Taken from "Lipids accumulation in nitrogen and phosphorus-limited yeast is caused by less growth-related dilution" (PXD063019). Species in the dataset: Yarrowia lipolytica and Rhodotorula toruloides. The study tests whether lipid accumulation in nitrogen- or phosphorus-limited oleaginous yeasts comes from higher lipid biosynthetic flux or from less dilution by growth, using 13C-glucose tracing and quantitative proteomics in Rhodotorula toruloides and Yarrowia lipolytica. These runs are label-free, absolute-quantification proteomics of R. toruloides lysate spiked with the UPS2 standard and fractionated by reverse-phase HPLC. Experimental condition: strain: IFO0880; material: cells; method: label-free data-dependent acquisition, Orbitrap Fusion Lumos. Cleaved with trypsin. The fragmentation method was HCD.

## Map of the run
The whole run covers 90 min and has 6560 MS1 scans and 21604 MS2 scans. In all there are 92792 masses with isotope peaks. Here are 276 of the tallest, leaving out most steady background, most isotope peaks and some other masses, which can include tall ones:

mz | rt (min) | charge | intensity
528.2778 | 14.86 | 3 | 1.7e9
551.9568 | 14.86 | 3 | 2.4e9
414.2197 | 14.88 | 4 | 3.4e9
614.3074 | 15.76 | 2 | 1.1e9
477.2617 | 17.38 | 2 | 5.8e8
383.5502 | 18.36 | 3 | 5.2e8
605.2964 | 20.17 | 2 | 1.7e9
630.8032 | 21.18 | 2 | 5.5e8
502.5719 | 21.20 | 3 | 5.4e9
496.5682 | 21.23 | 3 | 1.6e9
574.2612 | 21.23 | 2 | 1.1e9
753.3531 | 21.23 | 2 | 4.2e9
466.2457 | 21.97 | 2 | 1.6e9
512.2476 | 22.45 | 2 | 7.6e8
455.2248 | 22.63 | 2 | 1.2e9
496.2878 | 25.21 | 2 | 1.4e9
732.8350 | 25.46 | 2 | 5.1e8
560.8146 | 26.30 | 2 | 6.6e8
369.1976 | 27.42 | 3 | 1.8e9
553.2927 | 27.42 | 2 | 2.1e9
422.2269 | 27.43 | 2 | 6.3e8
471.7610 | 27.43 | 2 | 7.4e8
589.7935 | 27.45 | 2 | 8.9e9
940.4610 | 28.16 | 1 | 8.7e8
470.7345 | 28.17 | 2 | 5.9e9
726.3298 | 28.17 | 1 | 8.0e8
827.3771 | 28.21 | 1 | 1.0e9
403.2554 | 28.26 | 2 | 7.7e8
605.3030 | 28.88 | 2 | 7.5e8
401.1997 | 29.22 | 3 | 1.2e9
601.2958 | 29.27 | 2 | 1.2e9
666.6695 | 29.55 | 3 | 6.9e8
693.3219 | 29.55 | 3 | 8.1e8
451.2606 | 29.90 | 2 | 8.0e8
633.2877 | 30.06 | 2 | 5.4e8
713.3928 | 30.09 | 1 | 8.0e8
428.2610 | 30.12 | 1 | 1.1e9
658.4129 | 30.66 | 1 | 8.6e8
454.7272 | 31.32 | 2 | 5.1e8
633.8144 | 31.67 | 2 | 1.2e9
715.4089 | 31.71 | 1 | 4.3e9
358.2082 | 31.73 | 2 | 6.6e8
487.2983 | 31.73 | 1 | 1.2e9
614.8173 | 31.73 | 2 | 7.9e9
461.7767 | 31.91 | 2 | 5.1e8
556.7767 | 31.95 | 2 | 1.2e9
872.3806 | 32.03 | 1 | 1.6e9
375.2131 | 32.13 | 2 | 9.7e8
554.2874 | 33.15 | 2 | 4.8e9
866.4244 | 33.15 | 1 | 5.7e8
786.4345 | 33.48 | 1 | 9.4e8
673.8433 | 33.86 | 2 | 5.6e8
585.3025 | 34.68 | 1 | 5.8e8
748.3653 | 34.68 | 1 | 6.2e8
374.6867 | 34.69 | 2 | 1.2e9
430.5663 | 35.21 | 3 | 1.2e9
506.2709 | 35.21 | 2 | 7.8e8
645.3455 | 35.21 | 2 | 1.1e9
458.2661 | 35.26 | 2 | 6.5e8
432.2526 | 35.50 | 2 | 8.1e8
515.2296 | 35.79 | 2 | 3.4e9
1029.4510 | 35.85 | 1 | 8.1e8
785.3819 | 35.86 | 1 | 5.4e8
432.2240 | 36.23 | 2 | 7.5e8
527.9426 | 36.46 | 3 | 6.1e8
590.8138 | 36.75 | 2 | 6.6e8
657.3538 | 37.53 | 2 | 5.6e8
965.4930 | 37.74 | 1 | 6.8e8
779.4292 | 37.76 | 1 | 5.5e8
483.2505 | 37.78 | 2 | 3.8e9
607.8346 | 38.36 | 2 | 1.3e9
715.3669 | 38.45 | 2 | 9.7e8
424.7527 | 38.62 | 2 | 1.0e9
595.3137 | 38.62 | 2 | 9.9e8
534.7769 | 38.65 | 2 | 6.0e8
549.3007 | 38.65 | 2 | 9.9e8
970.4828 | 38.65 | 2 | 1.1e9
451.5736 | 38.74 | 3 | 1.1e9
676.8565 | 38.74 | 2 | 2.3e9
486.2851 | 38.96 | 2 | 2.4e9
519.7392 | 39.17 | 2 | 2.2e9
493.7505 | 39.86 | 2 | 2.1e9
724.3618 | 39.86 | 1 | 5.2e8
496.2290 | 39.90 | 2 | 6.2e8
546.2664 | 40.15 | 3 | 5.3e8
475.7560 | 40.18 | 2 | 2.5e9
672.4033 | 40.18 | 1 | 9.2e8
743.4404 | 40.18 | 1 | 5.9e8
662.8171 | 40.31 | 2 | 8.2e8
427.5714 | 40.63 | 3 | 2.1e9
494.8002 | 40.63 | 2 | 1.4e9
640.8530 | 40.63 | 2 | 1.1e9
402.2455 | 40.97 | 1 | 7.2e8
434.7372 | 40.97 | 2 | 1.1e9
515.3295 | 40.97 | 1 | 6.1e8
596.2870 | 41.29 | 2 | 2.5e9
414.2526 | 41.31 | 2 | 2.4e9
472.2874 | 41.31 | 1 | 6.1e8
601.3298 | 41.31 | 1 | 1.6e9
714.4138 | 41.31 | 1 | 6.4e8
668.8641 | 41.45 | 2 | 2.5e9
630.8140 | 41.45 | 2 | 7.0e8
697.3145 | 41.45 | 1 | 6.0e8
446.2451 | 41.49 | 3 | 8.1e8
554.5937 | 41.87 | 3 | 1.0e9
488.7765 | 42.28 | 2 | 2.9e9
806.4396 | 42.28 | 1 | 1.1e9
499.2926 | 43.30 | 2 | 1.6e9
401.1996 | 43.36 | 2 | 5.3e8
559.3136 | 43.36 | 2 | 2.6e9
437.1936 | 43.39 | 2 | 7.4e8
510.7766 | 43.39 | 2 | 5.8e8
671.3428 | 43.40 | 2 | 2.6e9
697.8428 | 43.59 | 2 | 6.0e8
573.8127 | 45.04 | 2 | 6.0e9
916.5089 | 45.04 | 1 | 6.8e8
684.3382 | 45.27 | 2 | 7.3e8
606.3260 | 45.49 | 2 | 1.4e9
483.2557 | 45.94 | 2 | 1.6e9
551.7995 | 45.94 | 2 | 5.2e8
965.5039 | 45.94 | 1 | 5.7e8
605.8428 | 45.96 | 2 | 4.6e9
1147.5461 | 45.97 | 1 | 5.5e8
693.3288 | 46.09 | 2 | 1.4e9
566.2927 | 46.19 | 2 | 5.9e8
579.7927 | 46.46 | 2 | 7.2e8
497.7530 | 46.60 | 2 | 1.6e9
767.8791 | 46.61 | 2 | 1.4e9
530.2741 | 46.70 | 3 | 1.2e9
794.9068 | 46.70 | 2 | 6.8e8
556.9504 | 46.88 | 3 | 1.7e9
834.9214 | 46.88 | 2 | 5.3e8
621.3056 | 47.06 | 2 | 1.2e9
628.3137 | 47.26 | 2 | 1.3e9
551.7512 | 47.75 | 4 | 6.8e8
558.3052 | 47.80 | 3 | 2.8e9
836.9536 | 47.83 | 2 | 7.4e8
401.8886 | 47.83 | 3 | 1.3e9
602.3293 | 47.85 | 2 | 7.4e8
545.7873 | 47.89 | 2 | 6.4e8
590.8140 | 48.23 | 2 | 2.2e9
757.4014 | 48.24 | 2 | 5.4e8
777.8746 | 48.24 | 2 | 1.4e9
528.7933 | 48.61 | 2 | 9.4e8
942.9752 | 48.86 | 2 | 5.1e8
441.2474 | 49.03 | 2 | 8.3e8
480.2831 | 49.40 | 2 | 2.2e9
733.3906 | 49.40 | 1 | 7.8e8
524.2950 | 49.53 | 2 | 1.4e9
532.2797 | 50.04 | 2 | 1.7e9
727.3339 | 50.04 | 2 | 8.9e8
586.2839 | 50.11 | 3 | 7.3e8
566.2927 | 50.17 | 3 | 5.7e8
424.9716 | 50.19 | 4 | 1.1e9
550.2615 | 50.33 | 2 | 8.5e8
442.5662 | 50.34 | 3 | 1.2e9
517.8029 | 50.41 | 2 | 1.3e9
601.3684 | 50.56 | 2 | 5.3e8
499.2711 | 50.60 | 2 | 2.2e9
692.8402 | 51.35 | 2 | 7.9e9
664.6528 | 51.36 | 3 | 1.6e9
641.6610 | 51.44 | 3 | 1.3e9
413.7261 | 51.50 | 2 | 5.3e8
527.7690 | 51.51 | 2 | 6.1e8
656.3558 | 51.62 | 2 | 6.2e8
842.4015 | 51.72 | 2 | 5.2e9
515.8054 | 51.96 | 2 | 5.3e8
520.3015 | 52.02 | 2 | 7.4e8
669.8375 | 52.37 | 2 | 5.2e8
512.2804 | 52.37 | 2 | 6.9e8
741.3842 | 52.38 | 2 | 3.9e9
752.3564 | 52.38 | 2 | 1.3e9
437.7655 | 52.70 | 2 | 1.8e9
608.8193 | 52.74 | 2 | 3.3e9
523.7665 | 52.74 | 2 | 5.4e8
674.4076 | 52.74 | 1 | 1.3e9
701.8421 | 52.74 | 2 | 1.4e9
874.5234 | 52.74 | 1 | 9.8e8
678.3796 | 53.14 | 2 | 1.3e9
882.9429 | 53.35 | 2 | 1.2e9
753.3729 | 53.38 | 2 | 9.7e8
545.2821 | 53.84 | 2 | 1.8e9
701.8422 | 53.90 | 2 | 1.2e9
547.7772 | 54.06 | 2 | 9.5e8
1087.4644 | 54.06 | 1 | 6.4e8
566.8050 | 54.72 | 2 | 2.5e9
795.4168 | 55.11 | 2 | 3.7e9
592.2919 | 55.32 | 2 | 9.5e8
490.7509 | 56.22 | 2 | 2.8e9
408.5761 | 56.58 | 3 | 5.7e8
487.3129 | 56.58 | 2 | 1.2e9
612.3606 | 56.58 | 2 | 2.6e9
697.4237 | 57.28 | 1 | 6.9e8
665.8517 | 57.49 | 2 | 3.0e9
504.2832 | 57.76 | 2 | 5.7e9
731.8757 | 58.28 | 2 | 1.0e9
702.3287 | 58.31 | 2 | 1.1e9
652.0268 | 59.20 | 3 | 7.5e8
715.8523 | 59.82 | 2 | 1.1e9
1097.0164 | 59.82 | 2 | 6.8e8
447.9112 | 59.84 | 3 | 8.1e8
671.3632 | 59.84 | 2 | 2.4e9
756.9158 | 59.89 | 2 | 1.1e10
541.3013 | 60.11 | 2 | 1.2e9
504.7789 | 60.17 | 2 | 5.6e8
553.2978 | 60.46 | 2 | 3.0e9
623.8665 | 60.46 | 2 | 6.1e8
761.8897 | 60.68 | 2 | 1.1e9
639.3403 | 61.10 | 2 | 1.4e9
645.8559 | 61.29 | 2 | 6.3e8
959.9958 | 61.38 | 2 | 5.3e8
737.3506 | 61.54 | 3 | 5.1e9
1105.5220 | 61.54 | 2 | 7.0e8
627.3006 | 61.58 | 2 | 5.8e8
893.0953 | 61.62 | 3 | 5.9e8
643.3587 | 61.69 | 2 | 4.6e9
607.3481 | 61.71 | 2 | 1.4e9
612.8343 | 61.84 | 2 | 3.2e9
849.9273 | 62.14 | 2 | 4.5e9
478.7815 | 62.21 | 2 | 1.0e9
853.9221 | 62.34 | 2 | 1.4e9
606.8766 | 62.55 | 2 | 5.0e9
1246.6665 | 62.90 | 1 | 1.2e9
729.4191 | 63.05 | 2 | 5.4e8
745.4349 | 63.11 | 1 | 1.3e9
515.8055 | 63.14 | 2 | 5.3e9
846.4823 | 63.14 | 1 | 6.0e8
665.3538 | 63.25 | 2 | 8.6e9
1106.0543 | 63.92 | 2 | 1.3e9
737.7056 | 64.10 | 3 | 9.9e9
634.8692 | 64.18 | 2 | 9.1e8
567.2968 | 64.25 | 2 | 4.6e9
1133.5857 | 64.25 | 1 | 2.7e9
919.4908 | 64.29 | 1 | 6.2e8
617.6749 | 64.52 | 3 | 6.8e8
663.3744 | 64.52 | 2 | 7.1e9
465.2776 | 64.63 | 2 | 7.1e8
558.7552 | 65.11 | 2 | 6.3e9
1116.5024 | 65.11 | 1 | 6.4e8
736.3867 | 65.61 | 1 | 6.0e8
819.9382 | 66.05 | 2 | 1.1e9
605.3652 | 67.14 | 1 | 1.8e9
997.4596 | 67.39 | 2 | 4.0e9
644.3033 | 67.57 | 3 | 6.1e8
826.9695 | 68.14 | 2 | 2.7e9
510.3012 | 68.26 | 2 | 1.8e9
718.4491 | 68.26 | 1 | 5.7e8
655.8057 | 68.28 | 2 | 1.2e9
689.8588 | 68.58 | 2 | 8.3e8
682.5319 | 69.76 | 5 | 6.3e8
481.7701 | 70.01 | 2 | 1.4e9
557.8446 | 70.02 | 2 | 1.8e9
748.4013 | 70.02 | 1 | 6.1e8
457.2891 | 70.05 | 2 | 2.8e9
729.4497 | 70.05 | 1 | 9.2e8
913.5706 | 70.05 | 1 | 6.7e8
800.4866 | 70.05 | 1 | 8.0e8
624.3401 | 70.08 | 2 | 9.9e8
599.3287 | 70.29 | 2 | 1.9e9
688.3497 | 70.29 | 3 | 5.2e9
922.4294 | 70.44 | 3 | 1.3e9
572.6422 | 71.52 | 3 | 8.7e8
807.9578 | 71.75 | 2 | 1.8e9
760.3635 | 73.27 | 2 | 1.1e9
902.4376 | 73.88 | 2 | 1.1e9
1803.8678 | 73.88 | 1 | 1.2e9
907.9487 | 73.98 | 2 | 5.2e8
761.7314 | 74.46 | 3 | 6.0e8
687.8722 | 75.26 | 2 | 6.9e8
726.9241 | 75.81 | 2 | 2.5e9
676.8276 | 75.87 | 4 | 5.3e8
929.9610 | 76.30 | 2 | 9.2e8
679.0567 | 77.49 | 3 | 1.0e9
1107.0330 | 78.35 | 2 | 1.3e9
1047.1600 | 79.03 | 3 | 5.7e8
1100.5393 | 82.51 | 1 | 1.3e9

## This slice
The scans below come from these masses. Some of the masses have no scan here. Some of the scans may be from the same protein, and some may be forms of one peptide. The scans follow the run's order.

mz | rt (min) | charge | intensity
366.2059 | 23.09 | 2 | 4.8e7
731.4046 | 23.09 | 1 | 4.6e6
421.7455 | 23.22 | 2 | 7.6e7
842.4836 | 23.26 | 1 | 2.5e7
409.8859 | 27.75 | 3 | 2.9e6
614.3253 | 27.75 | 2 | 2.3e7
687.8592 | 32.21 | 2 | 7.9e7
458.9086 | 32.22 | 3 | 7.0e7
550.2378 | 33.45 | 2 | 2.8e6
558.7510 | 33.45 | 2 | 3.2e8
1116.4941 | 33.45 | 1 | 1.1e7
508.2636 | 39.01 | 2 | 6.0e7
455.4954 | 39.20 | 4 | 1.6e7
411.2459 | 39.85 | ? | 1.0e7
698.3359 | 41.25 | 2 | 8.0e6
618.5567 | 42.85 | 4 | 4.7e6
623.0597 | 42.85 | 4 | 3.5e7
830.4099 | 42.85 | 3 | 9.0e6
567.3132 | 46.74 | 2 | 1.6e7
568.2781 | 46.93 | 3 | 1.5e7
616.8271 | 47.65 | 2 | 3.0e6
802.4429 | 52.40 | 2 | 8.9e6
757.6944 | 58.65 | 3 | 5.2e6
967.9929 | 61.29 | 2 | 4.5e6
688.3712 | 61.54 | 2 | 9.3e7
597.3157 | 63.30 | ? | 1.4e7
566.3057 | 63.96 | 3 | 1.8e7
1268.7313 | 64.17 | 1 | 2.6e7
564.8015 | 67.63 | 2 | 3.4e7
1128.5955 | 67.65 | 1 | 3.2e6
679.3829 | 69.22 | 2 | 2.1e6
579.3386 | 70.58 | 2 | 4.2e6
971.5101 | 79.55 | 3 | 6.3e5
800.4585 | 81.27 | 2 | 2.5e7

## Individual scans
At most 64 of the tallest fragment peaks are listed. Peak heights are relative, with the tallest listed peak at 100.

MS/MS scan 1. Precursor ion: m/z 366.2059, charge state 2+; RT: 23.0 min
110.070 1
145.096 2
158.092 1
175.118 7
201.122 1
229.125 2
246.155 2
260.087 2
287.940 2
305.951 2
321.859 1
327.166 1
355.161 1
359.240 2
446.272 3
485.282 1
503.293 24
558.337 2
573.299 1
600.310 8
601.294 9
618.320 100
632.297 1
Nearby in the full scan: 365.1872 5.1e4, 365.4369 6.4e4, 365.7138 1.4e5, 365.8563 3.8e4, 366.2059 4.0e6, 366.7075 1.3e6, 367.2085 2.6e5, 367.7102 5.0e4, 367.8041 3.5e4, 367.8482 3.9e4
Interpretation: IN(+0.98)GSLAR
Probability: 0.99
Matched peaks: 175.118 -> y1 | 246.155 -> y2 | 359.240 -> y3 | 446.272 -> y4 | 503.293 -> y5 | 618.320 -> y6 | 158.092 -> y1-NH3 | 485.282 -> y5-H2O | 600.310 -> y6-H2O | 601.294 -> y6-NH3 | 355.161 -> b4-H2O | 201.122 -> a2 | 260.087 -> int(N(+0.98)GS)

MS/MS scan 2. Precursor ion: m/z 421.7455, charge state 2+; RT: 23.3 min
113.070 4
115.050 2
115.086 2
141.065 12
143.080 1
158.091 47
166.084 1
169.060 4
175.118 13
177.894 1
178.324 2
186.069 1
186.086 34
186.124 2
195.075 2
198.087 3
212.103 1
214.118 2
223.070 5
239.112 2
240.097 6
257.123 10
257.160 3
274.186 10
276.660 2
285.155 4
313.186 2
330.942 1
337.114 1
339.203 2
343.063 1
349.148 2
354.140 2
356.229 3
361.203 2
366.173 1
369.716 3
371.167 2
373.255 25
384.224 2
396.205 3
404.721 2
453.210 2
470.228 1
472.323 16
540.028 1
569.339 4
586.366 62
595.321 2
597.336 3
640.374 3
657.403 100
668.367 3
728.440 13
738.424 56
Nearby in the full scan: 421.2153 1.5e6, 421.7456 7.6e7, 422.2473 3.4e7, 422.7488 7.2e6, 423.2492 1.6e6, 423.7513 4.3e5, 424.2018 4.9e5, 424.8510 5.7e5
Interpretation: NAANVVVR
Probability: 0.99
Matched peaks: 175.118 -> y1 | 274.186 -> y2 | 373.255 -> y3 | 472.323 -> y4 | 586.366 -> y5 | 657.403 -> y6 | 728.440 -> y7 | 186.086 -> b2 | 257.123 -> b3 | 371.167 -> b4 | 470.228 -> b5 | 668.367 -> b7 | 257.160 -> y2-NH3 | 356.229 -> y3-NH3 | 569.339 -> y5-NH3 | 640.374 -> y6-NH3 | 169.060 -> b2-NH3 | 239.112 -> b3-H2O | 240.097 -> b3-NH3 | 354.140 -> b4-NH3 | 453.210 -> b5-NH3 | 158.091 -> a2 | 115.086 -> int(AA-CO) | 143.080 -> int(AA) | 186.124 -> int(NV-CO) | 214.118 -> int(NV) | 285.155 -> int(ANV) | 313.186 -> int(NVV) | 384.224 -> int(ANVV)

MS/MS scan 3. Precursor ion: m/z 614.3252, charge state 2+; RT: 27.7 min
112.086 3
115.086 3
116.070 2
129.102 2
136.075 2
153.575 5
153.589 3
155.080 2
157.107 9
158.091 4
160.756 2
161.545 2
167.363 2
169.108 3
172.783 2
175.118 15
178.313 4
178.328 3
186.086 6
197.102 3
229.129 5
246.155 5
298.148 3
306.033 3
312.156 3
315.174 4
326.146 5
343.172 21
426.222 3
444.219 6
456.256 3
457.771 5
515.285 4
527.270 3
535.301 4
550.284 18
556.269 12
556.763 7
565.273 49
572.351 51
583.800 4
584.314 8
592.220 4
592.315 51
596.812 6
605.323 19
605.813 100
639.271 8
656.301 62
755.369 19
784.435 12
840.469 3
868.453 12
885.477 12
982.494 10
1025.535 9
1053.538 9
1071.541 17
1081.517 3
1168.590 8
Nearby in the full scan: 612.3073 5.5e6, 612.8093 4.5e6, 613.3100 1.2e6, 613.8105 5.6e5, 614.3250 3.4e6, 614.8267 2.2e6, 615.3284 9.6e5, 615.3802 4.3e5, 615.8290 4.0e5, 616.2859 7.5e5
Interpretation: RGETPDVINAR
Probability: 0.99
Matched peaks: 175.118 -> y1 | 246.155 -> y2 | 572.351 -> y5 | 784.435 -> y7 | 885.477 -> y8 | 1071.541 -> y10 | 343.172 -> b3 | 444.219 -> b4 | 656.301 -> b6 | 755.369 -> b7 | 868.453 -> b8 | 982.494 -> b9 | 1053.538 -> b10 | 527.270 -> b10++ | 157.107 -> y1-H2O | 158.091 -> y1-NH3 | 229.129 -> y2-NH3 | 456.256 -> y4-NH3 | 197.102 -> b2-NH3 | 326.146 -> b3-NH3 | 639.271 -> b6-NH3 | 426.222 -> b8-NH3++ | 315.174 -> a3 | 1025.535 -> a10 | 605.323 -> prec-H2O++ | 605.813 -> prec-NH3++ | 186.086 -> int(NA) | 312.156 -> int(PDV) | 112.086 -> immonium R-NH3

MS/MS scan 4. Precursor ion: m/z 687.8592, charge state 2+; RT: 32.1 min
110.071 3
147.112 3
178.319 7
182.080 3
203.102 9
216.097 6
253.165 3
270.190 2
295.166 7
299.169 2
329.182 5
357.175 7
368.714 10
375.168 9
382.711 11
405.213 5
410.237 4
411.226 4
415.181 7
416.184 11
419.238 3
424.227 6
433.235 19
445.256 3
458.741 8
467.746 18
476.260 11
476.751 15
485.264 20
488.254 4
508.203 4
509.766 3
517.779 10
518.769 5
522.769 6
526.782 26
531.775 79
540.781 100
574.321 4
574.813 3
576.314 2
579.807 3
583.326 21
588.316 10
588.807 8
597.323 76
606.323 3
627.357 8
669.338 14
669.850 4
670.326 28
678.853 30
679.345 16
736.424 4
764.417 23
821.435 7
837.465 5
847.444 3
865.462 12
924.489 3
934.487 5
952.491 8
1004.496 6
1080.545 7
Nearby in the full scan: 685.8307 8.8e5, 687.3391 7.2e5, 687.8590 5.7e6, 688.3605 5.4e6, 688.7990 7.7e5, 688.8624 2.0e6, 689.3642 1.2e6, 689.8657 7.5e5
Interpretation: LRVSGGGHTSQLY
Probability: 0.99
Matched peaks: 182.080 -> y1 | 295.166 -> y2 | 270.190 -> b2 | 627.357 -> b7 | 764.417 -> b8 | 382.711 -> b8++ | 865.462 -> b9 | 433.235 -> b9++ | 952.491 -> b10 | 476.751 -> b10++ | 1080.545 -> b11 | 540.781 -> b11++ | 597.323 -> b12++ | 405.213 -> y3-H2O | 253.165 -> b2-NH3 | 847.444 -> b9-H2O | 424.227 -> b9-H2O++ | 934.487 -> b10-H2O | 467.746 -> b10-H2O++ | 531.775 -> b11-H2O++ | 588.316 -> b12-H2O++ | 588.807 -> b12-NH3++ | 736.424 -> a8 | 837.465 -> a9 | 678.853 -> prec-H2O++ | 679.345 -> prec-NH3++ | 216.097 -> int(SQ) | 329.182 -> int(SQL) | 110.071 -> immonium H

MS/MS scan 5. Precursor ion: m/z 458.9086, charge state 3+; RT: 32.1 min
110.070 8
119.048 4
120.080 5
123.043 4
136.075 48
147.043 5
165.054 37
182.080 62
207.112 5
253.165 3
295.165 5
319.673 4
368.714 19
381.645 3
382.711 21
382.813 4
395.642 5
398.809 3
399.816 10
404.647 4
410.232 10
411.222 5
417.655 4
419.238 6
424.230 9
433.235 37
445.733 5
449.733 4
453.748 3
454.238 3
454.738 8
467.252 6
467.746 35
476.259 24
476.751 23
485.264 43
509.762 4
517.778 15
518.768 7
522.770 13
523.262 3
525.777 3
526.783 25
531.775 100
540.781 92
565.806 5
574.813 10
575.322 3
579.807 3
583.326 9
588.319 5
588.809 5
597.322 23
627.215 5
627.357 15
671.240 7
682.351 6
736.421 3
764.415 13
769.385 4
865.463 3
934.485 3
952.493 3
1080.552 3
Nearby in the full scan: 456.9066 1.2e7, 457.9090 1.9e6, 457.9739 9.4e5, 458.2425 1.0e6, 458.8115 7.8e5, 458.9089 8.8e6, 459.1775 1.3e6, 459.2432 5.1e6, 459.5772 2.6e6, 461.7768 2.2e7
Same neutral mass as scan 4, at another charge and at about the same time. Shared peaks include scan 4's b9++, b10, b10++, b11, b11++, b12++, y1 and y2.
Interpretation: LRVSGGGHTSQLY
Probability: 0.99
Matched peaks: 182.080 -> y1 | 295.165 -> y2 | 627.357 -> b7 | 764.415 -> b8 | 382.711 -> b8++ | 865.463 -> b9 | 433.235 -> b9++ | 952.493 -> b10 | 476.751 -> b10++ | 1080.552 -> b11 | 540.781 -> b11++ | 597.322 -> b12++ | 253.165 -> b2-NH3 | 424.230 -> b9-H2O++ | 934.485 -> b10-H2O | 467.746 -> b10-H2O++ | 531.775 -> b11-H2O++ | 588.319 -> b12-H2O++ | 588.809 -> b12-NH3++ | 736.421 -> a8 | 110.070 -> immonium H | 136.075 -> immonium Y

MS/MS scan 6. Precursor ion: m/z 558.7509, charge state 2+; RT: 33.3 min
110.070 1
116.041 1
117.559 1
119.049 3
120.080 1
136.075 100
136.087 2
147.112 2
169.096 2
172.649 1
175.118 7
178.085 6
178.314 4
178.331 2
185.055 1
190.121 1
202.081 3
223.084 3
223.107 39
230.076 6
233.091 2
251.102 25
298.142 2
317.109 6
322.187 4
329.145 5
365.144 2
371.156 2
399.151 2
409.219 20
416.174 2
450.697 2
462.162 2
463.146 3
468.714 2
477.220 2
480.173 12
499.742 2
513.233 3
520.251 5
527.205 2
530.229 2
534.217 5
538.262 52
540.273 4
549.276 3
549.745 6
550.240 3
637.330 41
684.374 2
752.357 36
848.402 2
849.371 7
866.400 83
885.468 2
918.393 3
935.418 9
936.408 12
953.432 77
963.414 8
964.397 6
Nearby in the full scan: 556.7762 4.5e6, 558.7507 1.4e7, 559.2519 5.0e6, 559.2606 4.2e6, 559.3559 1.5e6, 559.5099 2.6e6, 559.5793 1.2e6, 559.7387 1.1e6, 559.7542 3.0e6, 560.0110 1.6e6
Interpretation: YSNDVESFR
Probability: 0.99
Matched peaks: 175.118 -> y1 | 322.187 -> y2 | 409.219 -> y3 | 538.262 -> y4 | 637.330 -> y5 | 752.357 -> y6 | 866.400 -> y7 | 953.432 -> y8 | 477.220 -> y8++ | 251.102 -> b2 | 365.144 -> b3 | 480.173 -> b4 | 520.251 -> y4-H2O | 849.371 -> y7-NH3 | 935.418 -> y8-H2O | 936.408 -> y8-NH3 | 233.091 -> b2-H2O | 462.162 -> b4-H2O | 463.146 -> b4-NH3 | 223.107 -> a2 | 549.745 -> prec-H2O++ | 550.240 -> prec-NH3++ | 202.081 -> int(SN) | 230.076 -> int(ND) | 317.109 -> int(SND) | 329.145 -> int(NDV) | 416.174 -> int(SNDV) | 120.080 -> immonium F | 136.075 -> immonium Y

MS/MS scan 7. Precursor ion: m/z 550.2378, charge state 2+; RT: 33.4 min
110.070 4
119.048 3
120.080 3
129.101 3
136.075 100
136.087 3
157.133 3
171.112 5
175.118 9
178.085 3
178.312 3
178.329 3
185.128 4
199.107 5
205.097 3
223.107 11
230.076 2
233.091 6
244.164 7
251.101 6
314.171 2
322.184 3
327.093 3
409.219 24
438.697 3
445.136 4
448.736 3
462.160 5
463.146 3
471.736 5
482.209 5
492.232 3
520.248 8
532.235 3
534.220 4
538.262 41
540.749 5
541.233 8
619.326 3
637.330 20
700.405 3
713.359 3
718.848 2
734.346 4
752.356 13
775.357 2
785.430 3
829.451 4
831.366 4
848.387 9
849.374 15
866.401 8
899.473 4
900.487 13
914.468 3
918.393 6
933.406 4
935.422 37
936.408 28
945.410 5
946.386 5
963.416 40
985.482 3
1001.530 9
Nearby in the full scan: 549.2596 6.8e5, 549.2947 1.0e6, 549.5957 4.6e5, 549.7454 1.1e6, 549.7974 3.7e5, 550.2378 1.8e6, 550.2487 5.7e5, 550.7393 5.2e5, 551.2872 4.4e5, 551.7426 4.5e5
Against scan 6, this peptide measures about 17.03 Da lighter. Recurring here: scan 6's b2, y1, y2, y3, y4, y5 and y6. Shifted by that mass: that scan's b4 to 463.146, y7 to 849.374, y8 to 936.408.
Interpretation: YSN(-17.03)DVESFR
Probability: 0.75
Matched peaks: 175.118 -> y1 | 322.184 -> y2 | 409.219 -> y3 | 538.262 -> y4 | 637.330 -> y5 | 752.356 -> y6 | 849.374 -> y7 | 936.408 -> y8 | 251.101 -> b2 | 463.146 -> b4 | 520.248 -> y4-H2O | 619.326 -> y5-H2O | 734.346 -> y6-H2O | 831.366 -> y7-H2O | 918.393 -> y8-H2O | 233.091 -> b2-H2O | 445.136 -> b4-H2O | 223.107 -> a2 | 541.233 -> prec-H2O++ | 120.080 -> immonium F | 136.075 -> immonium Y

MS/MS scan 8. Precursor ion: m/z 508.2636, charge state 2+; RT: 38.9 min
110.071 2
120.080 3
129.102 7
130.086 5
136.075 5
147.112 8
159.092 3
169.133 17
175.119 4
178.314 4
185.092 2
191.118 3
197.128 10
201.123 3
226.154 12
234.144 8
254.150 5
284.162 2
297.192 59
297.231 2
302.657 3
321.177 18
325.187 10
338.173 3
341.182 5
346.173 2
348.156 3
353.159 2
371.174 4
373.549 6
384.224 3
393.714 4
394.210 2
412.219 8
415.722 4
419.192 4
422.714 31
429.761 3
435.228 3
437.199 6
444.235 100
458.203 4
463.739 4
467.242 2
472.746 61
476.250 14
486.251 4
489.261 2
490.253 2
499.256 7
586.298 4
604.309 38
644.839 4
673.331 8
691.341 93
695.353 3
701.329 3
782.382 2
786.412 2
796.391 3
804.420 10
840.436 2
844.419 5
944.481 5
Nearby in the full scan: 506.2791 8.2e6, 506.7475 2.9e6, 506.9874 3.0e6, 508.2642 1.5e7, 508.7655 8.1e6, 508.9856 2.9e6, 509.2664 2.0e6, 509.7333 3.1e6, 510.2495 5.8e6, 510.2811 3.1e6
Interpretation: AGT(-18.01)ISPWSSK
Probability: 0.90
Matched peaks: 147.112 -> y1 | 234.144 -> y2 | 321.177 -> y3 | 604.309 -> y5 | 302.657 -> y5++ | 691.341 -> y6 | 346.173 -> y6++ | 804.420 -> y7 | 444.235 -> y8++ | 944.481 -> y9 | 472.746 -> y9++ | 325.187 -> b4 | 412.219 -> b5 | 695.353 -> b7 | 782.382 -> b8 | 129.102 -> y1-H2O | 130.086 -> y1-NH3 | 586.298 -> y5-H2O | 673.331 -> y6-H2O | 786.412 -> y7-H2O | 393.714 -> y7-H2O++ | 435.228 -> y8-H2O++ | 463.739 -> y9-H2O++ | 394.210 -> b5-H2O | 297.192 -> a4 | 384.224 -> a5 | 499.256 -> prec-H2O++ | 169.133 -> int(T(-18.01)I-CO) | 185.092 -> int(SP) | 197.128 -> int(T(-18.01)I) | 201.123 -> int(IS) | 254.150 -> int(GT(-18.01)I) | 284.162 -> int(T(-18.01)IS) | 341.182 -> int(GT(-18.01)IS) | 353.159 -> int(SPW-H2O) | 371.174 -> int(SPW) | 458.203 -> int(SPWS) | 159.092 -> immonium W

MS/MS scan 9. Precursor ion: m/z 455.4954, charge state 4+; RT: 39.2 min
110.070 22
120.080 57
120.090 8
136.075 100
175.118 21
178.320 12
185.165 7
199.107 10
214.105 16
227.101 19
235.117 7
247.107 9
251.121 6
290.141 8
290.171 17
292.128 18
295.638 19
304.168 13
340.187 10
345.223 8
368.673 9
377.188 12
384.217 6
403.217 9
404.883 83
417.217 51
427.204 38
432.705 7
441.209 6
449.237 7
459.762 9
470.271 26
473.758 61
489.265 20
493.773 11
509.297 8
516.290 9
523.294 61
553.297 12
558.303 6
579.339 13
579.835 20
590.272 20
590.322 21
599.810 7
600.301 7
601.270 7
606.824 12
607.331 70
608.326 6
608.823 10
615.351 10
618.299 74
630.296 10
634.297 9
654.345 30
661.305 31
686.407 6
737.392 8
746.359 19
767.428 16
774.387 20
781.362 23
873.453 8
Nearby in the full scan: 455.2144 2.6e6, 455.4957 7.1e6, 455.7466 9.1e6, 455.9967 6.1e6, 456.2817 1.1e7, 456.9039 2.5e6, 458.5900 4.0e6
Interpretation: IRAEHPEIVLAYHDR
Probability: 0.99
Matched peaks: 175.118 -> y1 | 427.204 -> y3 | 214.105 -> y3++ | 590.272 -> y4 | 295.638 -> y4++ | 661.305 -> y5 | 774.387 -> y6 | 873.453 -> y7 | 493.773 -> y8++ | 606.824 -> y10++ | 404.883 -> y10+++ | 470.271 -> b4 | 607.331 -> b5 | 304.168 -> b5++ | 417.217 -> b7++ | 473.758 -> b8++ | 523.294 -> b9++ | 579.835 -> b10++ | 615.351 -> b11++ | 579.339 -> a5 | 199.107 -> int(PE-CO) | 227.101 -> int(PE) | 235.117 -> int(HP) | 340.187 -> int(PEI) | 110.070 -> immonium H | 136.075 -> immonium Y

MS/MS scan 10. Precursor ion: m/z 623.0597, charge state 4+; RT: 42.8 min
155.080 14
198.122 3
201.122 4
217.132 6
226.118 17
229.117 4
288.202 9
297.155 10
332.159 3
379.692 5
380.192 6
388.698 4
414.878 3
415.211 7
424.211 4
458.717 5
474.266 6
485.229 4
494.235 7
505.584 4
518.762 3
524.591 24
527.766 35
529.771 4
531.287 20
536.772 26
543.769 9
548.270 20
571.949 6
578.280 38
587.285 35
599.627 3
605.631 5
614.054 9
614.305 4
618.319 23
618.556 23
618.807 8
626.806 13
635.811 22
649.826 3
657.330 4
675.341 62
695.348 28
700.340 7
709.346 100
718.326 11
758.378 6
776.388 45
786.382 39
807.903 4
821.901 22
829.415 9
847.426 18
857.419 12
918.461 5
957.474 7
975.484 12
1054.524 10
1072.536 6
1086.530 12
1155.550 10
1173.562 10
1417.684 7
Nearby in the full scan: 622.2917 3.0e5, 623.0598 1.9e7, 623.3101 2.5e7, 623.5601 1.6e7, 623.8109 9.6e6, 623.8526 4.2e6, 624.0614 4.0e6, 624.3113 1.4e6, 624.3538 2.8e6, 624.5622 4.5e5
Interpretation: VETHNHPTAVSPFPGAATGSGGEIR
Probability: 0.99
Matched peaks: 288.202 -> y2 | 474.266 -> y4 | 531.287 -> y5 | 618.319 -> y6 | 675.341 -> y7 | 776.388 -> y8 | 388.698 -> y8++ | 847.426 -> y9 | 918.461 -> y10 | 975.484 -> y11 | 1072.536 -> y12 | 536.772 -> y12++ | 229.117 -> b2 | 718.326 -> b6 | 458.717 -> b8++ | 494.235 -> b9++ | 1086.530 -> b10 | 543.769 -> b10++ | 1173.562 -> b11 | 587.285 -> b11++ | 635.811 -> b12++ | 1417.684 -> b13 | 709.346 -> b13++ | 505.584 -> b14+++ | 786.382 -> b15++ | 524.591 -> b15+++ | 821.901 -> b16++ | 548.270 -> b16+++ | 857.419 -> b17++ | 571.949 -> b17+++ | 605.631 -> b18+++ | 657.330 -> y7-H2O | 758.378 -> y8-H2O | 379.692 -> y8-H2O++ | 829.415 -> y9-H2O | 415.211 -> y9-H2O++ | 957.474 -> y11-H2O | 1054.524 -> y12-H2O | 527.766 -> y12-H2O++ | 649.826 -> y14-H2O++ | 485.229 -> b9-H2O++ | 1155.550 -> b11-H2O | 578.280 -> b11-H2O++ | 626.806 -> b12-H2O++ | 700.340 -> b13-H2O++ | 201.122 -> a2 | 618.556 -> prec-H2O++++ | 618.807 -> prec-NH3++++ | 155.080 -> int(PG) | 226.118 -> int(PGA) | 297.155 -> int(PGAA) | 332.159 -> int(SPF)

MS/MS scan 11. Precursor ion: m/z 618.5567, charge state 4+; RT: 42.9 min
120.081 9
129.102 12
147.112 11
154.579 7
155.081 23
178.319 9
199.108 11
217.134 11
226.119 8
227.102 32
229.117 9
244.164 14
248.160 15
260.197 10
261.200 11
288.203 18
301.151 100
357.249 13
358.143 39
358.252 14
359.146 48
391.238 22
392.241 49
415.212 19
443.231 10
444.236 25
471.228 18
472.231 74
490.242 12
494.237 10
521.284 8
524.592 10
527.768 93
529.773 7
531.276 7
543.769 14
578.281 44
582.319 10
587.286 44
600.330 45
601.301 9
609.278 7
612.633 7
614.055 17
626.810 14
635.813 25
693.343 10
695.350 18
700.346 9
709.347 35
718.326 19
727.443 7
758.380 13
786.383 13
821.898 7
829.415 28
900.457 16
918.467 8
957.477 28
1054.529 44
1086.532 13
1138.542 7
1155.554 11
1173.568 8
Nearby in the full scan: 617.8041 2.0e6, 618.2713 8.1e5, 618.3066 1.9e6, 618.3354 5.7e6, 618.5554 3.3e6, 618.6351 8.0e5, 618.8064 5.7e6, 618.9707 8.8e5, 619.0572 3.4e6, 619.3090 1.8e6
Interpretation: VETHNHPTAVSPFPGAAT(-18.01)GSGGEIR
Probability: 0.45
Other contenders: VETHNHPTAVSPFPGAATGS(-18.01)GGEIR - 0.25; VETHNHPTAVSPFPGAATGSGGE(-18.01)IR - 0.20
These differ only in where the modification sits.
Matched peaks for the first candidate: 288.203 -> y2 | 758.380 -> y8 | 829.415 -> y9 | 415.212 -> y9++ | 900.457 -> y10 | 957.477 -> y11 | 1054.529 -> y12 | 527.768 -> y12++ | 601.301 -> y13++ | 693.343 -> y15++ | 229.117 -> b2 | 718.326 -> b6 | 494.237 -> b9++ | 1086.532 -> b10 | 543.769 -> b10++ | 1173.568 -> b11 | 587.286 -> b11++ | 635.813 -> b12++ | 709.347 -> b13++ | 786.383 -> b15++ | 524.592 -> b15+++ | 821.898 -> b16++ | 301.151 -> y6-NH3++ | 1155.554 -> b11-H2O | 578.281 -> b11-H2O++ | 626.810 -> b12-H2O++ | 700.346 -> b13-H2O++ | 614.055 -> prec-H2O++++ | 155.081 -> int(PG) | 199.108 -> int(PT) | 226.119 -> int(PGA) | 120.081 -> immonium F

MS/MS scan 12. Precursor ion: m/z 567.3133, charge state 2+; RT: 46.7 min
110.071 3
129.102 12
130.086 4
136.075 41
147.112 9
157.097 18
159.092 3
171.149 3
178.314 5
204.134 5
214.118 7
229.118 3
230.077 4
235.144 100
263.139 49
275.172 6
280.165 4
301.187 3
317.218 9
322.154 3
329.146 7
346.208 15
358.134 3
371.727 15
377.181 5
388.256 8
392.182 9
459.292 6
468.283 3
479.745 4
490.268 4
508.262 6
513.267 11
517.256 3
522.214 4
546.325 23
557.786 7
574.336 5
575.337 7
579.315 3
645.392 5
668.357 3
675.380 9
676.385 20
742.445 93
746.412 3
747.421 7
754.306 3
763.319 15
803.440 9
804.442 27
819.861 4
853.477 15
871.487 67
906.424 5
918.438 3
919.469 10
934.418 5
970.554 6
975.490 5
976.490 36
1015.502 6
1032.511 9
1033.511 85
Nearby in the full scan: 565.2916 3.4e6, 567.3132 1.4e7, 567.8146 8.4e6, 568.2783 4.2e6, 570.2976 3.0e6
Interpretation: YVEPVSLAAGK
Probability: 0.99
Matched peaks: 147.112 -> y1 | 204.134 -> y2 | 275.172 -> y3 | 346.208 -> y4 | 459.292 -> y5 | 546.325 -> y6 | 645.392 -> y7 | 742.445 -> y8 | 371.727 -> y8++ | 871.487 -> y9 | 970.554 -> y10 | 263.139 -> b2 | 392.182 -> b3 | 129.102 -> y1-H2O | 130.086 -> y1-NH3 | 853.477 -> y9-H2O | 235.144 -> a2 | 229.118 -> int(VE) | 468.283 -> int(PVSLA) | 136.075 -> immonium Y

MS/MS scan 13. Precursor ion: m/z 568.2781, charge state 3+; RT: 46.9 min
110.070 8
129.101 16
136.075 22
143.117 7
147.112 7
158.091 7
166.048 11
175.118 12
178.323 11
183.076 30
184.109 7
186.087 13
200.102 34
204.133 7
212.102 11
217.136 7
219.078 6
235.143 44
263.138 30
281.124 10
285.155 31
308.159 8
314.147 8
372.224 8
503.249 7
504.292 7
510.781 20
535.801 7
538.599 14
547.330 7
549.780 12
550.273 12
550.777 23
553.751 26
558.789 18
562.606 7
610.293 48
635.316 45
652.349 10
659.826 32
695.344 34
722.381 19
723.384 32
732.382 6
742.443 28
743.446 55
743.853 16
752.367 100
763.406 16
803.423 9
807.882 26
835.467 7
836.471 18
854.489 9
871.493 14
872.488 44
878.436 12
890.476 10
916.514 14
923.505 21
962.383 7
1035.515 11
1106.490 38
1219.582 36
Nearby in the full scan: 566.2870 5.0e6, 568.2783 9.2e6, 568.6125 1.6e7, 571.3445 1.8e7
Interpretation: AQNAVIC(+125.05)DKPTFDR
Probability: 0.99
Matched peaks: 175.118 -> y1 | 635.316 -> y5 | 763.406 -> y6 | 878.436 -> y7 | 1106.490 -> y8 | 553.751 -> y8++ | 1219.582 -> y9 | 610.293 -> y9++ | 659.826 -> y10++ | 695.344 -> y11++ | 752.367 -> y12++ | 200.102 -> b2 | 314.147 -> b3 | 158.091 -> y1-NH3 | 743.853 -> y12-NH3++ | 807.882 -> y13-NH3++ | 183.076 -> b2-NH3 | 562.606 -> prec-NH3+++ | 186.087 -> int(NA) | 285.155 -> int(NAV)

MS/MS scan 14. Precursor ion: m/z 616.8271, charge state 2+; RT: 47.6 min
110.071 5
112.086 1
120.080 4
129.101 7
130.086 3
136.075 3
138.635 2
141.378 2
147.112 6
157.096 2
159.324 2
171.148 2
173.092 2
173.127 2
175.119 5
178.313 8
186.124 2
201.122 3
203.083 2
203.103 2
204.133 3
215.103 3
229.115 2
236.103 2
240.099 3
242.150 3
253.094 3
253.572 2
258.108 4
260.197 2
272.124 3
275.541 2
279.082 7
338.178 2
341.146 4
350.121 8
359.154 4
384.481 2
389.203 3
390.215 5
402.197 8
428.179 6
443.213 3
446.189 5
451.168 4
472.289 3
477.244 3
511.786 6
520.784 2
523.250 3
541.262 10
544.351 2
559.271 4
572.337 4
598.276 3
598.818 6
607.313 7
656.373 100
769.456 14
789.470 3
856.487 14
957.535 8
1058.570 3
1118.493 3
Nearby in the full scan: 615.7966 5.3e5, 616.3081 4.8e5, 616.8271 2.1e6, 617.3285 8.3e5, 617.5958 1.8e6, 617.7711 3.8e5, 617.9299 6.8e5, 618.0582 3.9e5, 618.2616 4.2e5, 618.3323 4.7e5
Interpretation: SSTTSLPSPLSR
Probability: 0.99
Matched peaks: 175.119 -> y1 | 472.289 -> y4 | 656.373 -> y6 | 769.456 -> y7 | 856.487 -> y8 | 957.535 -> y9 | 258.108 -> b3-H2O | 359.154 -> b4-H2O | 446.189 -> b5-H2O | 559.271 -> b6-H2O | 173.127 -> int(SL-CO) | 201.122 -> int(SL) | 203.103 -> int(TT) | 112.086 -> immonium R-NH3

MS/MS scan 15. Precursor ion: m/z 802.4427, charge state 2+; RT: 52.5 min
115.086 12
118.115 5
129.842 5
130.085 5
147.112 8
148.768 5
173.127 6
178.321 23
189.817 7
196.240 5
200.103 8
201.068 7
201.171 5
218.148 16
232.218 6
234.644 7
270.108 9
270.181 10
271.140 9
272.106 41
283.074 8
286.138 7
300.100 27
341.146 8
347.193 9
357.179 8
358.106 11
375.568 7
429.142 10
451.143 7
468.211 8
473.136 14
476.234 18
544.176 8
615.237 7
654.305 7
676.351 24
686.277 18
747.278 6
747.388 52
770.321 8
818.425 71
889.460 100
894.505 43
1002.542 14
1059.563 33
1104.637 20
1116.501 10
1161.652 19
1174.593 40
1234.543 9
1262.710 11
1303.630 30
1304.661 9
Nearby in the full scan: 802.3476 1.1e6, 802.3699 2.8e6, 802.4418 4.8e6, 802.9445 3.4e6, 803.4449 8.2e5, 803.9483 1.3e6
Interpretation: AQAATGPLPPSLANAPK
Probability: 0.90
Matched peaks: 147.112 -> y1 | 894.505 -> y9 | 1104.637 -> y11 | 1161.652 -> y12 | 1262.710 -> y13 | 200.103 -> b2 | 271.140 -> b3 | 130.085 -> y1-NH3

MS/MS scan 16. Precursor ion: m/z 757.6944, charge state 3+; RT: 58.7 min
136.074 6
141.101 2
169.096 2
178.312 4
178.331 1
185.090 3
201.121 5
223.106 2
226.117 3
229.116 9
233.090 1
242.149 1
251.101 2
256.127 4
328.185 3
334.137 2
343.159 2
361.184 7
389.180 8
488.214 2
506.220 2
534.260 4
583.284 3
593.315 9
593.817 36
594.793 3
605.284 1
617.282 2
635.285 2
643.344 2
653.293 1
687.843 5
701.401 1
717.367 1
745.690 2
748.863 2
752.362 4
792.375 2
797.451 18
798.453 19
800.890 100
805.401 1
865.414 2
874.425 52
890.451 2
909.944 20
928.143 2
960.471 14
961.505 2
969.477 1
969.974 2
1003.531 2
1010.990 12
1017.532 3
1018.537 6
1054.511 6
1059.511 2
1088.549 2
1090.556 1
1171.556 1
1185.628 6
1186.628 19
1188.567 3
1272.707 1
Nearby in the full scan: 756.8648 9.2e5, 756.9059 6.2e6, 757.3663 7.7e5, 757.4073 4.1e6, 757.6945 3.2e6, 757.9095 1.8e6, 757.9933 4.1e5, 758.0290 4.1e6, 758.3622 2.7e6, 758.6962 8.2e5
Interpretation: YSTTAFPESVPMVSEEGGARR
Probability: 0.90
Matched peaks: 1188.567 -> y11 | 594.793 -> y11++ | 687.843 -> y13++ | 752.362 -> y14++ | 800.890 -> y15++ | 874.425 -> y16++ | 909.944 -> y17++ | 1010.990 -> y19++ | 1054.511 -> y20++ | 251.101 -> b2 | 1171.556 -> y11-NH3 | 792.375 -> y15-NH3++ | 865.414 -> y16-H2O++ | 233.090 -> b2-H2O | 334.137 -> b3-H2O | 506.220 -> b5-H2O | 653.293 -> b6-H2O | 223.106 -> a2 | 136.074 -> immonium Y

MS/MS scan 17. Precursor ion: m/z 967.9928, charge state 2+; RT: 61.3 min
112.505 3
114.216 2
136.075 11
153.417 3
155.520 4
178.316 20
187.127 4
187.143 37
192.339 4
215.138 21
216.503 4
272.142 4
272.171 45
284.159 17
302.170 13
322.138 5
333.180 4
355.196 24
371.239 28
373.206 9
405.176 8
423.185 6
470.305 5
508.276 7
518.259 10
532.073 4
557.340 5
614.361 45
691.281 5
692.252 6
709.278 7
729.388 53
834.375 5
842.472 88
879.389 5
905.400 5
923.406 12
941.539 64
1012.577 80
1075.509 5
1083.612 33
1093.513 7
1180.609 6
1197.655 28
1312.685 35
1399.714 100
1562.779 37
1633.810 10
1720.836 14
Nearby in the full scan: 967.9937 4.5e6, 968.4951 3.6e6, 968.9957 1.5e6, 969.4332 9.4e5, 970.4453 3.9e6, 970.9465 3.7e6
Interpretation: TISAYSDNAAVIDGSVVPR
Probability: 0.99
Matched peaks: 272.171 -> y2 | 371.239 -> y3 | 470.305 -> y4 | 557.340 -> y5 | 614.361 -> y6 | 729.388 -> y7 | 842.472 -> y8 | 941.539 -> y9 | 1012.577 -> y10 | 1083.612 -> y11 | 1197.655 -> y12 | 1312.685 -> y13 | 1399.714 -> y14 | 1562.779 -> y15 | 1633.810 -> y16 | 1720.836 -> y17 | 215.138 -> b2 | 302.170 -> b3 | 373.206 -> b4 | 923.406 -> b9 | 1093.513 -> b11 | 284.159 -> b3-H2O | 355.196 -> b4-H2O | 518.259 -> b5-H2O | 905.400 -> b9-H2O | 1075.509 -> b11-H2O | 187.143 -> a2 | 322.138 -> int(SAY) | 136.075 -> immonium Y

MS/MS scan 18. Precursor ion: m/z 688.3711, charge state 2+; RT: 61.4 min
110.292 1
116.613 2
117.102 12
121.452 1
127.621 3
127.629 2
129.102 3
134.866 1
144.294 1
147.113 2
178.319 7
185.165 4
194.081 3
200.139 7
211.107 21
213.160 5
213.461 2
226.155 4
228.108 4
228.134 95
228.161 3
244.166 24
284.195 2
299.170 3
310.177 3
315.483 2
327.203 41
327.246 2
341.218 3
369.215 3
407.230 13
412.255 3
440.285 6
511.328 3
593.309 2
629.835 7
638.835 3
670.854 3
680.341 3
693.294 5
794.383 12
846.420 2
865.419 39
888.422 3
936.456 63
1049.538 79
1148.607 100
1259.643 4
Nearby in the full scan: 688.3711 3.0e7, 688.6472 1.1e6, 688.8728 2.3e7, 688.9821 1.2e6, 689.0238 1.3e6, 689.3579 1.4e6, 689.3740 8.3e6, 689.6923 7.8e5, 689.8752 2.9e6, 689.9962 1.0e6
Interpretation: VQVLAANSWYPK
Probability: 0.99
Matched peaks: 147.113 -> y1 | 244.166 -> y2 | 407.230 -> y3 | 593.309 -> y4 | 680.341 -> y5 | 794.383 -> y6 | 865.419 -> y7 | 936.456 -> y8 | 1049.538 -> y9 | 1148.607 -> y10 | 638.835 -> y11++ | 228.134 -> b2 | 327.203 -> b3 | 440.285 -> b4 | 511.328 -> b5 | 129.102 -> y1-H2O | 226.155 -> y2-H2O | 1259.643 -> y11-NH3 | 629.835 -> y11-H2O++ | 211.107 -> b2-NH3 | 310.177 -> b3-NH3 | 200.139 -> a2 | 185.165 -> int(VL-CO) | 213.160 -> int(VL) | 284.195 -> int(VLA) | 341.218 -> int(QVL) | 412.255 -> int(QVLA)

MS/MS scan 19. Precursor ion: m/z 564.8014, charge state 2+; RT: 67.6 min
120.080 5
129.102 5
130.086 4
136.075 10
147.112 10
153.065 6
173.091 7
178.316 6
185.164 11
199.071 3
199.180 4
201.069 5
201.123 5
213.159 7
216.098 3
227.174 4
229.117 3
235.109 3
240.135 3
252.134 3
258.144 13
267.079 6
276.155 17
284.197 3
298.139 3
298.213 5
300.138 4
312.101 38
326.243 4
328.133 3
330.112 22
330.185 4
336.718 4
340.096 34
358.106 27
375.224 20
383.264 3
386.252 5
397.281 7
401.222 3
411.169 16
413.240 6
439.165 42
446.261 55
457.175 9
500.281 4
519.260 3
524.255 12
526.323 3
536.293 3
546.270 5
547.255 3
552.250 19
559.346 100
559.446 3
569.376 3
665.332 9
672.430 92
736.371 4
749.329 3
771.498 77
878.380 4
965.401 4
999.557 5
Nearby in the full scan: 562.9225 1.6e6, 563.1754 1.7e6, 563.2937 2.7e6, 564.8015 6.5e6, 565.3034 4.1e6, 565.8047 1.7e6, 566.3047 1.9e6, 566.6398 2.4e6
Interpretation: EC(+125.05)VILAVEK
Probability: 0.99
Matched peaks: 147.112 -> y1 | 276.155 -> y2 | 375.224 -> y3 | 446.261 -> y4 | 559.346 -> y5 | 672.430 -> y6 | 336.718 -> y6++ | 771.498 -> y7 | 386.252 -> y7++ | 999.557 -> y8 | 500.281 -> y8++ | 358.106 -> b2 | 457.175 -> b3 | 129.102 -> y1-H2O | 130.086 -> y1-NH3 | 258.144 -> y2-H2O | 340.096 -> b2-H2O | 439.165 -> b3-H2O | 552.250 -> b4-H2O | 665.332 -> b5-H2O | 736.371 -> b6-H2O | 330.112 -> a2 | 185.164 -> int(VI-CO) | 199.180 -> int(IL-CO) | 201.123 -> int(VE-CO) | 213.159 -> int(VI) | 227.174 -> int(IL) | 229.117 -> int(VE) | 284.197 -> int(LAV) | 298.213 -> int(ILA) | 300.138 -> int(C(+125.05)V-CO) | 326.243 -> int(VIL) | 328.133 -> int(C(+125.05)V) | 397.281 -> int(VILA) | 413.240 -> int(LAVE)

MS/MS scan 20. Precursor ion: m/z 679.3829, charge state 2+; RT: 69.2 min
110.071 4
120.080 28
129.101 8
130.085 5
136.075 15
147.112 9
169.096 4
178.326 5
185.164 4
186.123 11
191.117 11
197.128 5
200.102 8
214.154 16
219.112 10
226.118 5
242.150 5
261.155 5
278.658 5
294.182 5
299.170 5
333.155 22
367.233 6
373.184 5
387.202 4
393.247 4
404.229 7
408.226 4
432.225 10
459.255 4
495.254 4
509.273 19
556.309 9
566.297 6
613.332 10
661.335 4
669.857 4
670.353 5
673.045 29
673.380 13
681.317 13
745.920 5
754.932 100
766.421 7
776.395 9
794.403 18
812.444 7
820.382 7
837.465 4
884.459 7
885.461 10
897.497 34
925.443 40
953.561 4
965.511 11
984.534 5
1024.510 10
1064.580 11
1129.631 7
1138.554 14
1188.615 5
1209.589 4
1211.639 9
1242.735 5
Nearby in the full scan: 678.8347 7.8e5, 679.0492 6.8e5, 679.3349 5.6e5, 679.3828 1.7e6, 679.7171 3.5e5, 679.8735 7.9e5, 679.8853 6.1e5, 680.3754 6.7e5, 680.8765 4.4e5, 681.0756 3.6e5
Interpretation: (-17.03)-QRLGGSALAQVFK
Probability: 0.90
Matched peaks: 147.112 -> y1 | 294.182 -> y2 | 393.247 -> y3 | 766.421 -> b8 | 837.465 -> b9 | 965.511 -> b10 | 1064.580 -> b11 | 1211.639 -> b12 | 129.101 -> y1-H2O | 130.085 -> y1-NH3 | 120.080 -> immonium F

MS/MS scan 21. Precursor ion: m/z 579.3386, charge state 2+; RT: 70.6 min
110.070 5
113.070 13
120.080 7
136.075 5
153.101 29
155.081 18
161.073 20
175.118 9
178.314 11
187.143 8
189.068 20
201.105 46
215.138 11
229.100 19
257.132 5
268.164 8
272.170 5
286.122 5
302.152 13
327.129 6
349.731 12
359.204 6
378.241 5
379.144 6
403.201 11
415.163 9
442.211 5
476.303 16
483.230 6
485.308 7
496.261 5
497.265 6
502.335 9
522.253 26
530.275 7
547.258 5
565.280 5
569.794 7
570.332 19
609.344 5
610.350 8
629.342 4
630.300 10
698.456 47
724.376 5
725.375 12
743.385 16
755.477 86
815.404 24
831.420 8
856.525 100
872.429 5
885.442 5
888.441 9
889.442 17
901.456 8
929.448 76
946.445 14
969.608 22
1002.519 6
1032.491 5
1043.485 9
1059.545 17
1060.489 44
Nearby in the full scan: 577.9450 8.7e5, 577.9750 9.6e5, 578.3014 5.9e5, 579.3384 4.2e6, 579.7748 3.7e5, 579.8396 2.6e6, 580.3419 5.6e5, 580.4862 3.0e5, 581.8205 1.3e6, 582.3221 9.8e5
Interpretation: unidentified

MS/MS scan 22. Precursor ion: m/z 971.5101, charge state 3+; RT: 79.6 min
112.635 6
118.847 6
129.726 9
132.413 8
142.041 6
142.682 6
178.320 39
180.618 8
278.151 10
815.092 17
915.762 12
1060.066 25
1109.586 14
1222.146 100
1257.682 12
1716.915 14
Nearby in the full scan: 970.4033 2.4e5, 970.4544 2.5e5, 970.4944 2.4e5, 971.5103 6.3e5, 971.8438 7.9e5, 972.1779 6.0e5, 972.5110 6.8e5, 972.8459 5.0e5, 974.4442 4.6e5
Interpretation: VNANAPQVTSVDAVYIHYVEPVSLAAGK
Probability: 0.60
Matched peaks: 1716.915 -> y16 | 1060.066 -> y20++ | 1109.586 -> y21++ | 1222.146 -> y23++ | 1257.682 -> y24++

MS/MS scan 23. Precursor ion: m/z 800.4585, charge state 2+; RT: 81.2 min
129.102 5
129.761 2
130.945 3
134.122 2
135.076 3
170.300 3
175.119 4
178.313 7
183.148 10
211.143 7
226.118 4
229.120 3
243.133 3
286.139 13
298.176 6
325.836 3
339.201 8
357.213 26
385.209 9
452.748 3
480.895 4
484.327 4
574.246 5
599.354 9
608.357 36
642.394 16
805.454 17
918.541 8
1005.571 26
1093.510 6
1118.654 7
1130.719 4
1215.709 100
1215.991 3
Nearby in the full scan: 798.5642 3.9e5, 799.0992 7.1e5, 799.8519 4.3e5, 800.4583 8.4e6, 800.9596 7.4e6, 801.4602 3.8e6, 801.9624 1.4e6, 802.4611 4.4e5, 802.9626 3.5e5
Interpretation: IN(+0.98)GVPLSLYGTPVLR
Probability: 0.98
Matched peaks: 175.119 -> y1 | 484.327 -> y4 | 642.394 -> y6 | 805.454 -> y7 | 918.541 -> y8 | 1005.571 -> y9 | 1118.654 -> y10 | 1215.709 -> y11 | 608.357 -> y11++ | 229.120 -> b2 | 286.139 -> b3 | 385.209 -> b4 | 599.354 -> y11-H2O++ | 357.213 -> a4 | 183.148 -> int(PL-CO) | 211.143 -> int(PL) | 298.176 -> int(PLS)

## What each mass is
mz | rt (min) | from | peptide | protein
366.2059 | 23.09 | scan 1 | IN(+0.98)GSLAR | 40S ribosomal protein S25 (A0A0K3CFF0)
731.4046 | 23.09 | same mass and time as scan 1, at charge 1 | IN(+0.98)GSLAR | 40S ribosomal protein S25 (A0A0K3CFF0)
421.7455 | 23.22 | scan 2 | NAANVVVR | Phosphoribosylformylglycinamidine synthase (A0A0K3CGM3)
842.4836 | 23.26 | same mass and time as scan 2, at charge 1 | NAANVVVR | Phosphoribosylformylglycinamidine synthase (A0A0K3CGM3)
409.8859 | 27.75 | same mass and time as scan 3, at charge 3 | RGETPDVINAR | Pseudouridine synthase (A0A2T0ABM9)
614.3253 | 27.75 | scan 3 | RGETPDVINAR | Pseudouridine synthase (A0A2T0ABM9)
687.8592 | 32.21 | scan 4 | LRVSGGGHTSQLY | BY PROTMAP: gi|472581130|gb|EMS18879.1| 40S ribosomal protein s16 [Rhodosporidium toruloides NP11] gi|647402775|emb|CDR48975.1| RHTO0S22e00452g1_1 [Rhodosporidium toruloides] (A0A0K3CQR8)
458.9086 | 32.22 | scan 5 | LRVSGGGHTSQLY | BY PROTMAP: gi|472581130|gb|EMS18879.1| 40S ribosomal protein s16 [Rhodosporidium toruloides NP11] gi|647402775|emb|CDR48975.1| RHTO0S22e00452g1_1 [Rhodosporidium toruloides] (A0A0K3CQR8)
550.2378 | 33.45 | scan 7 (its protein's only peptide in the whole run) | YSN(-17.03)DVESFR (uncertain) | FGENESH: predicted gene_18.20 protein (A0A0K3CR79), if the peptide is right (rests on one peptide)
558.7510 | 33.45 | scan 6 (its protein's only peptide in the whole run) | YSNDVESFR | FGENESH: predicted gene_18.20 protein (A0A0K3CR79) (rests on one peptide)
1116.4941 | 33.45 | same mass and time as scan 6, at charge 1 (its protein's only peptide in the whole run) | YSNDVESFR | FGENESH: predicted gene_18.20 protein (A0A0K3CR79) (rests on one peptide)
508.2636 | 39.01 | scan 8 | AGT(-18.01)ISPWSSK | Phosphoribosylformylglycinamidine synthase (A0A0K3CGM3)
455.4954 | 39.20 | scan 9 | IRAEHPEIVLAYHDR | Phosphoribosylformylglycinamidine synthase (A0A0K3CGM3)
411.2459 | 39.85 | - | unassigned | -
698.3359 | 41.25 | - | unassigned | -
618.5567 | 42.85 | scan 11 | VETHNHPTAVSPFPGAAT(-18.01)GSGGEIR (site uncertain) | Phosphoribosylformylglycinamidine synthase (A0A0K3CGM3)
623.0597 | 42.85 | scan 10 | VETHNHPTAVSPFPGAATGSGGEIR | Phosphoribosylformylglycinamidine synthase (A0A0K3CGM3)
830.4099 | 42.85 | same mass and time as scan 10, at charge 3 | VETHNHPTAVSPFPGAATGSGGEIR | Phosphoribosylformylglycinamidine synthase (A0A0K3CGM3)
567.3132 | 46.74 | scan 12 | YVEPVSLAAGK | Phosphoribosylformylglycinamidine synthase (A0A0K3CGM3)
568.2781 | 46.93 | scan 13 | AQNAVIC(+125.05)DKPTFDR | 40S ribosomal protein S25 (A0A0K3CFF0)
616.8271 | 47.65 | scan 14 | SSTTSLPSPLSR | BY PROTMAP: gi|472581130|gb|EMS18879.1| 40S ribosomal protein s16 [Rhodosporidium toruloides NP11] gi|647402775|emb|CDR48975.1| RHTO0S22e00452g1_1 [Rhodosporidium toruloides] (A0A0K3CQR8)
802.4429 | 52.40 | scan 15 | AQAATGPLPPSLANAPK | Pseudouridine synthase (A0A2T0ABM9)
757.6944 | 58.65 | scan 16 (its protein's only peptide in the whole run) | YSTTAFPESVPMVSEEGGARR | RSC complex subunit Rsc9 (A0A2T0AB17) (rests on one peptide)
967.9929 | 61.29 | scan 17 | TISAYSDNAAVIDGSVVPR | Phosphoribosylformylglycinamidine synthase (A0A0K3CGM3)
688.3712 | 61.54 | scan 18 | VQVLAANSWYPK | Phosphoribosylformylglycinamidine synthase (A0A0K3CGM3)
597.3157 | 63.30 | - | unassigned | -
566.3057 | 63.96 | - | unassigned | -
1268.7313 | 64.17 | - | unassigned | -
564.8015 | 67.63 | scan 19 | EC(+125.05)VILAVEK | BY PROTMAP: gi|472583753|gb|EMS21377.1| 20S proteasome subunit alpha 4 [Rhodosporidium toruloides NP11] gi|647402171|emb|CDR48451.1| RHTO0S18e00342g1_1 [Rhodosporidium toruloides] (A0A0K3CH20)
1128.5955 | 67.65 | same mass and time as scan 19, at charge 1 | EC(+125.05)VILAVEK | BY PROTMAP: gi|472583753|gb|EMS21377.1| 20S proteasome subunit alpha 4 [Rhodosporidium toruloides NP11] gi|647402171|emb|CDR48451.1| RHTO0S18e00342g1_1 [Rhodosporidium toruloides] (A0A0K3CH20)
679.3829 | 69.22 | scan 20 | (-17.03)-QRLGGSALAQVFK | Phosphoribosylformylglycinamidine synthase (A0A0K3CGM3)
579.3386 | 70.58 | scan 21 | unassigned | -
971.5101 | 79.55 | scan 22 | VNANAPQVTSVDAVYIHYVEPVSLAAGK (uncertain) | Phosphoribosylformylglycinamidine synthase (A0A0K3CGM3), if the peptide is right
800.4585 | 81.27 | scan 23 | IN(+0.98)GVPLSLYGTPVLR | BY PROTMAP: gi|472581130|gb|EMS18879.1| 40S ribosomal protein s16 [Rhodosporidium toruloides NP11] gi|647402775|emb|CDR48975.1| RHTO0S22e00452g1_1 [Rhodosporidium toruloides] (A0A0K3CQR8)

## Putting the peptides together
- Scans 1 and 13: 2 peptides of 40S ribosomal protein S25 (FGENESH: predicted gene_6.471, A0A0K3CFF0). These scans cover residues 73-86 and 108-114 of its 145 residues.
- Scans 2, 8, 9, 10, 11, 12, 17, 18 and 20: 8 peptides of Phosphoribosylformylglycinamidine synthase (FGENESH: predicted gene_6.483, A0A0K3CGM3). These scans cover residues 39-49, 100-109, 281-299, 326-350, 892-904, 929-943, 1285-1292 and 1335-1346 of its 1370 residues. Scan 22 may belong here too.
- Scans 3 and 15: 2 peptides of Pseudouridine synthase (AAT19DRAFT_14436, A0A2T0ABM9). These scans cover residues 68-84 and 589-599 of its 670 residues.
- Scans 4, 5, 14 and 23: 3 peptides of BY PROTMAP: gi|472581130|gb|EMS18879.1| 40S ribosomal protein s16 [Rhodosporidium toruloides NP11] gi|647402775|emb|CDR48975.1| RHTO0S22e00452g1_1 [Rhodosporidium toruloides] (FGENESH: predicted gene_15.194, A0A0K3CQR8). These scans cover residues 31-45, 60-71 and 76-88 of its 152 residues.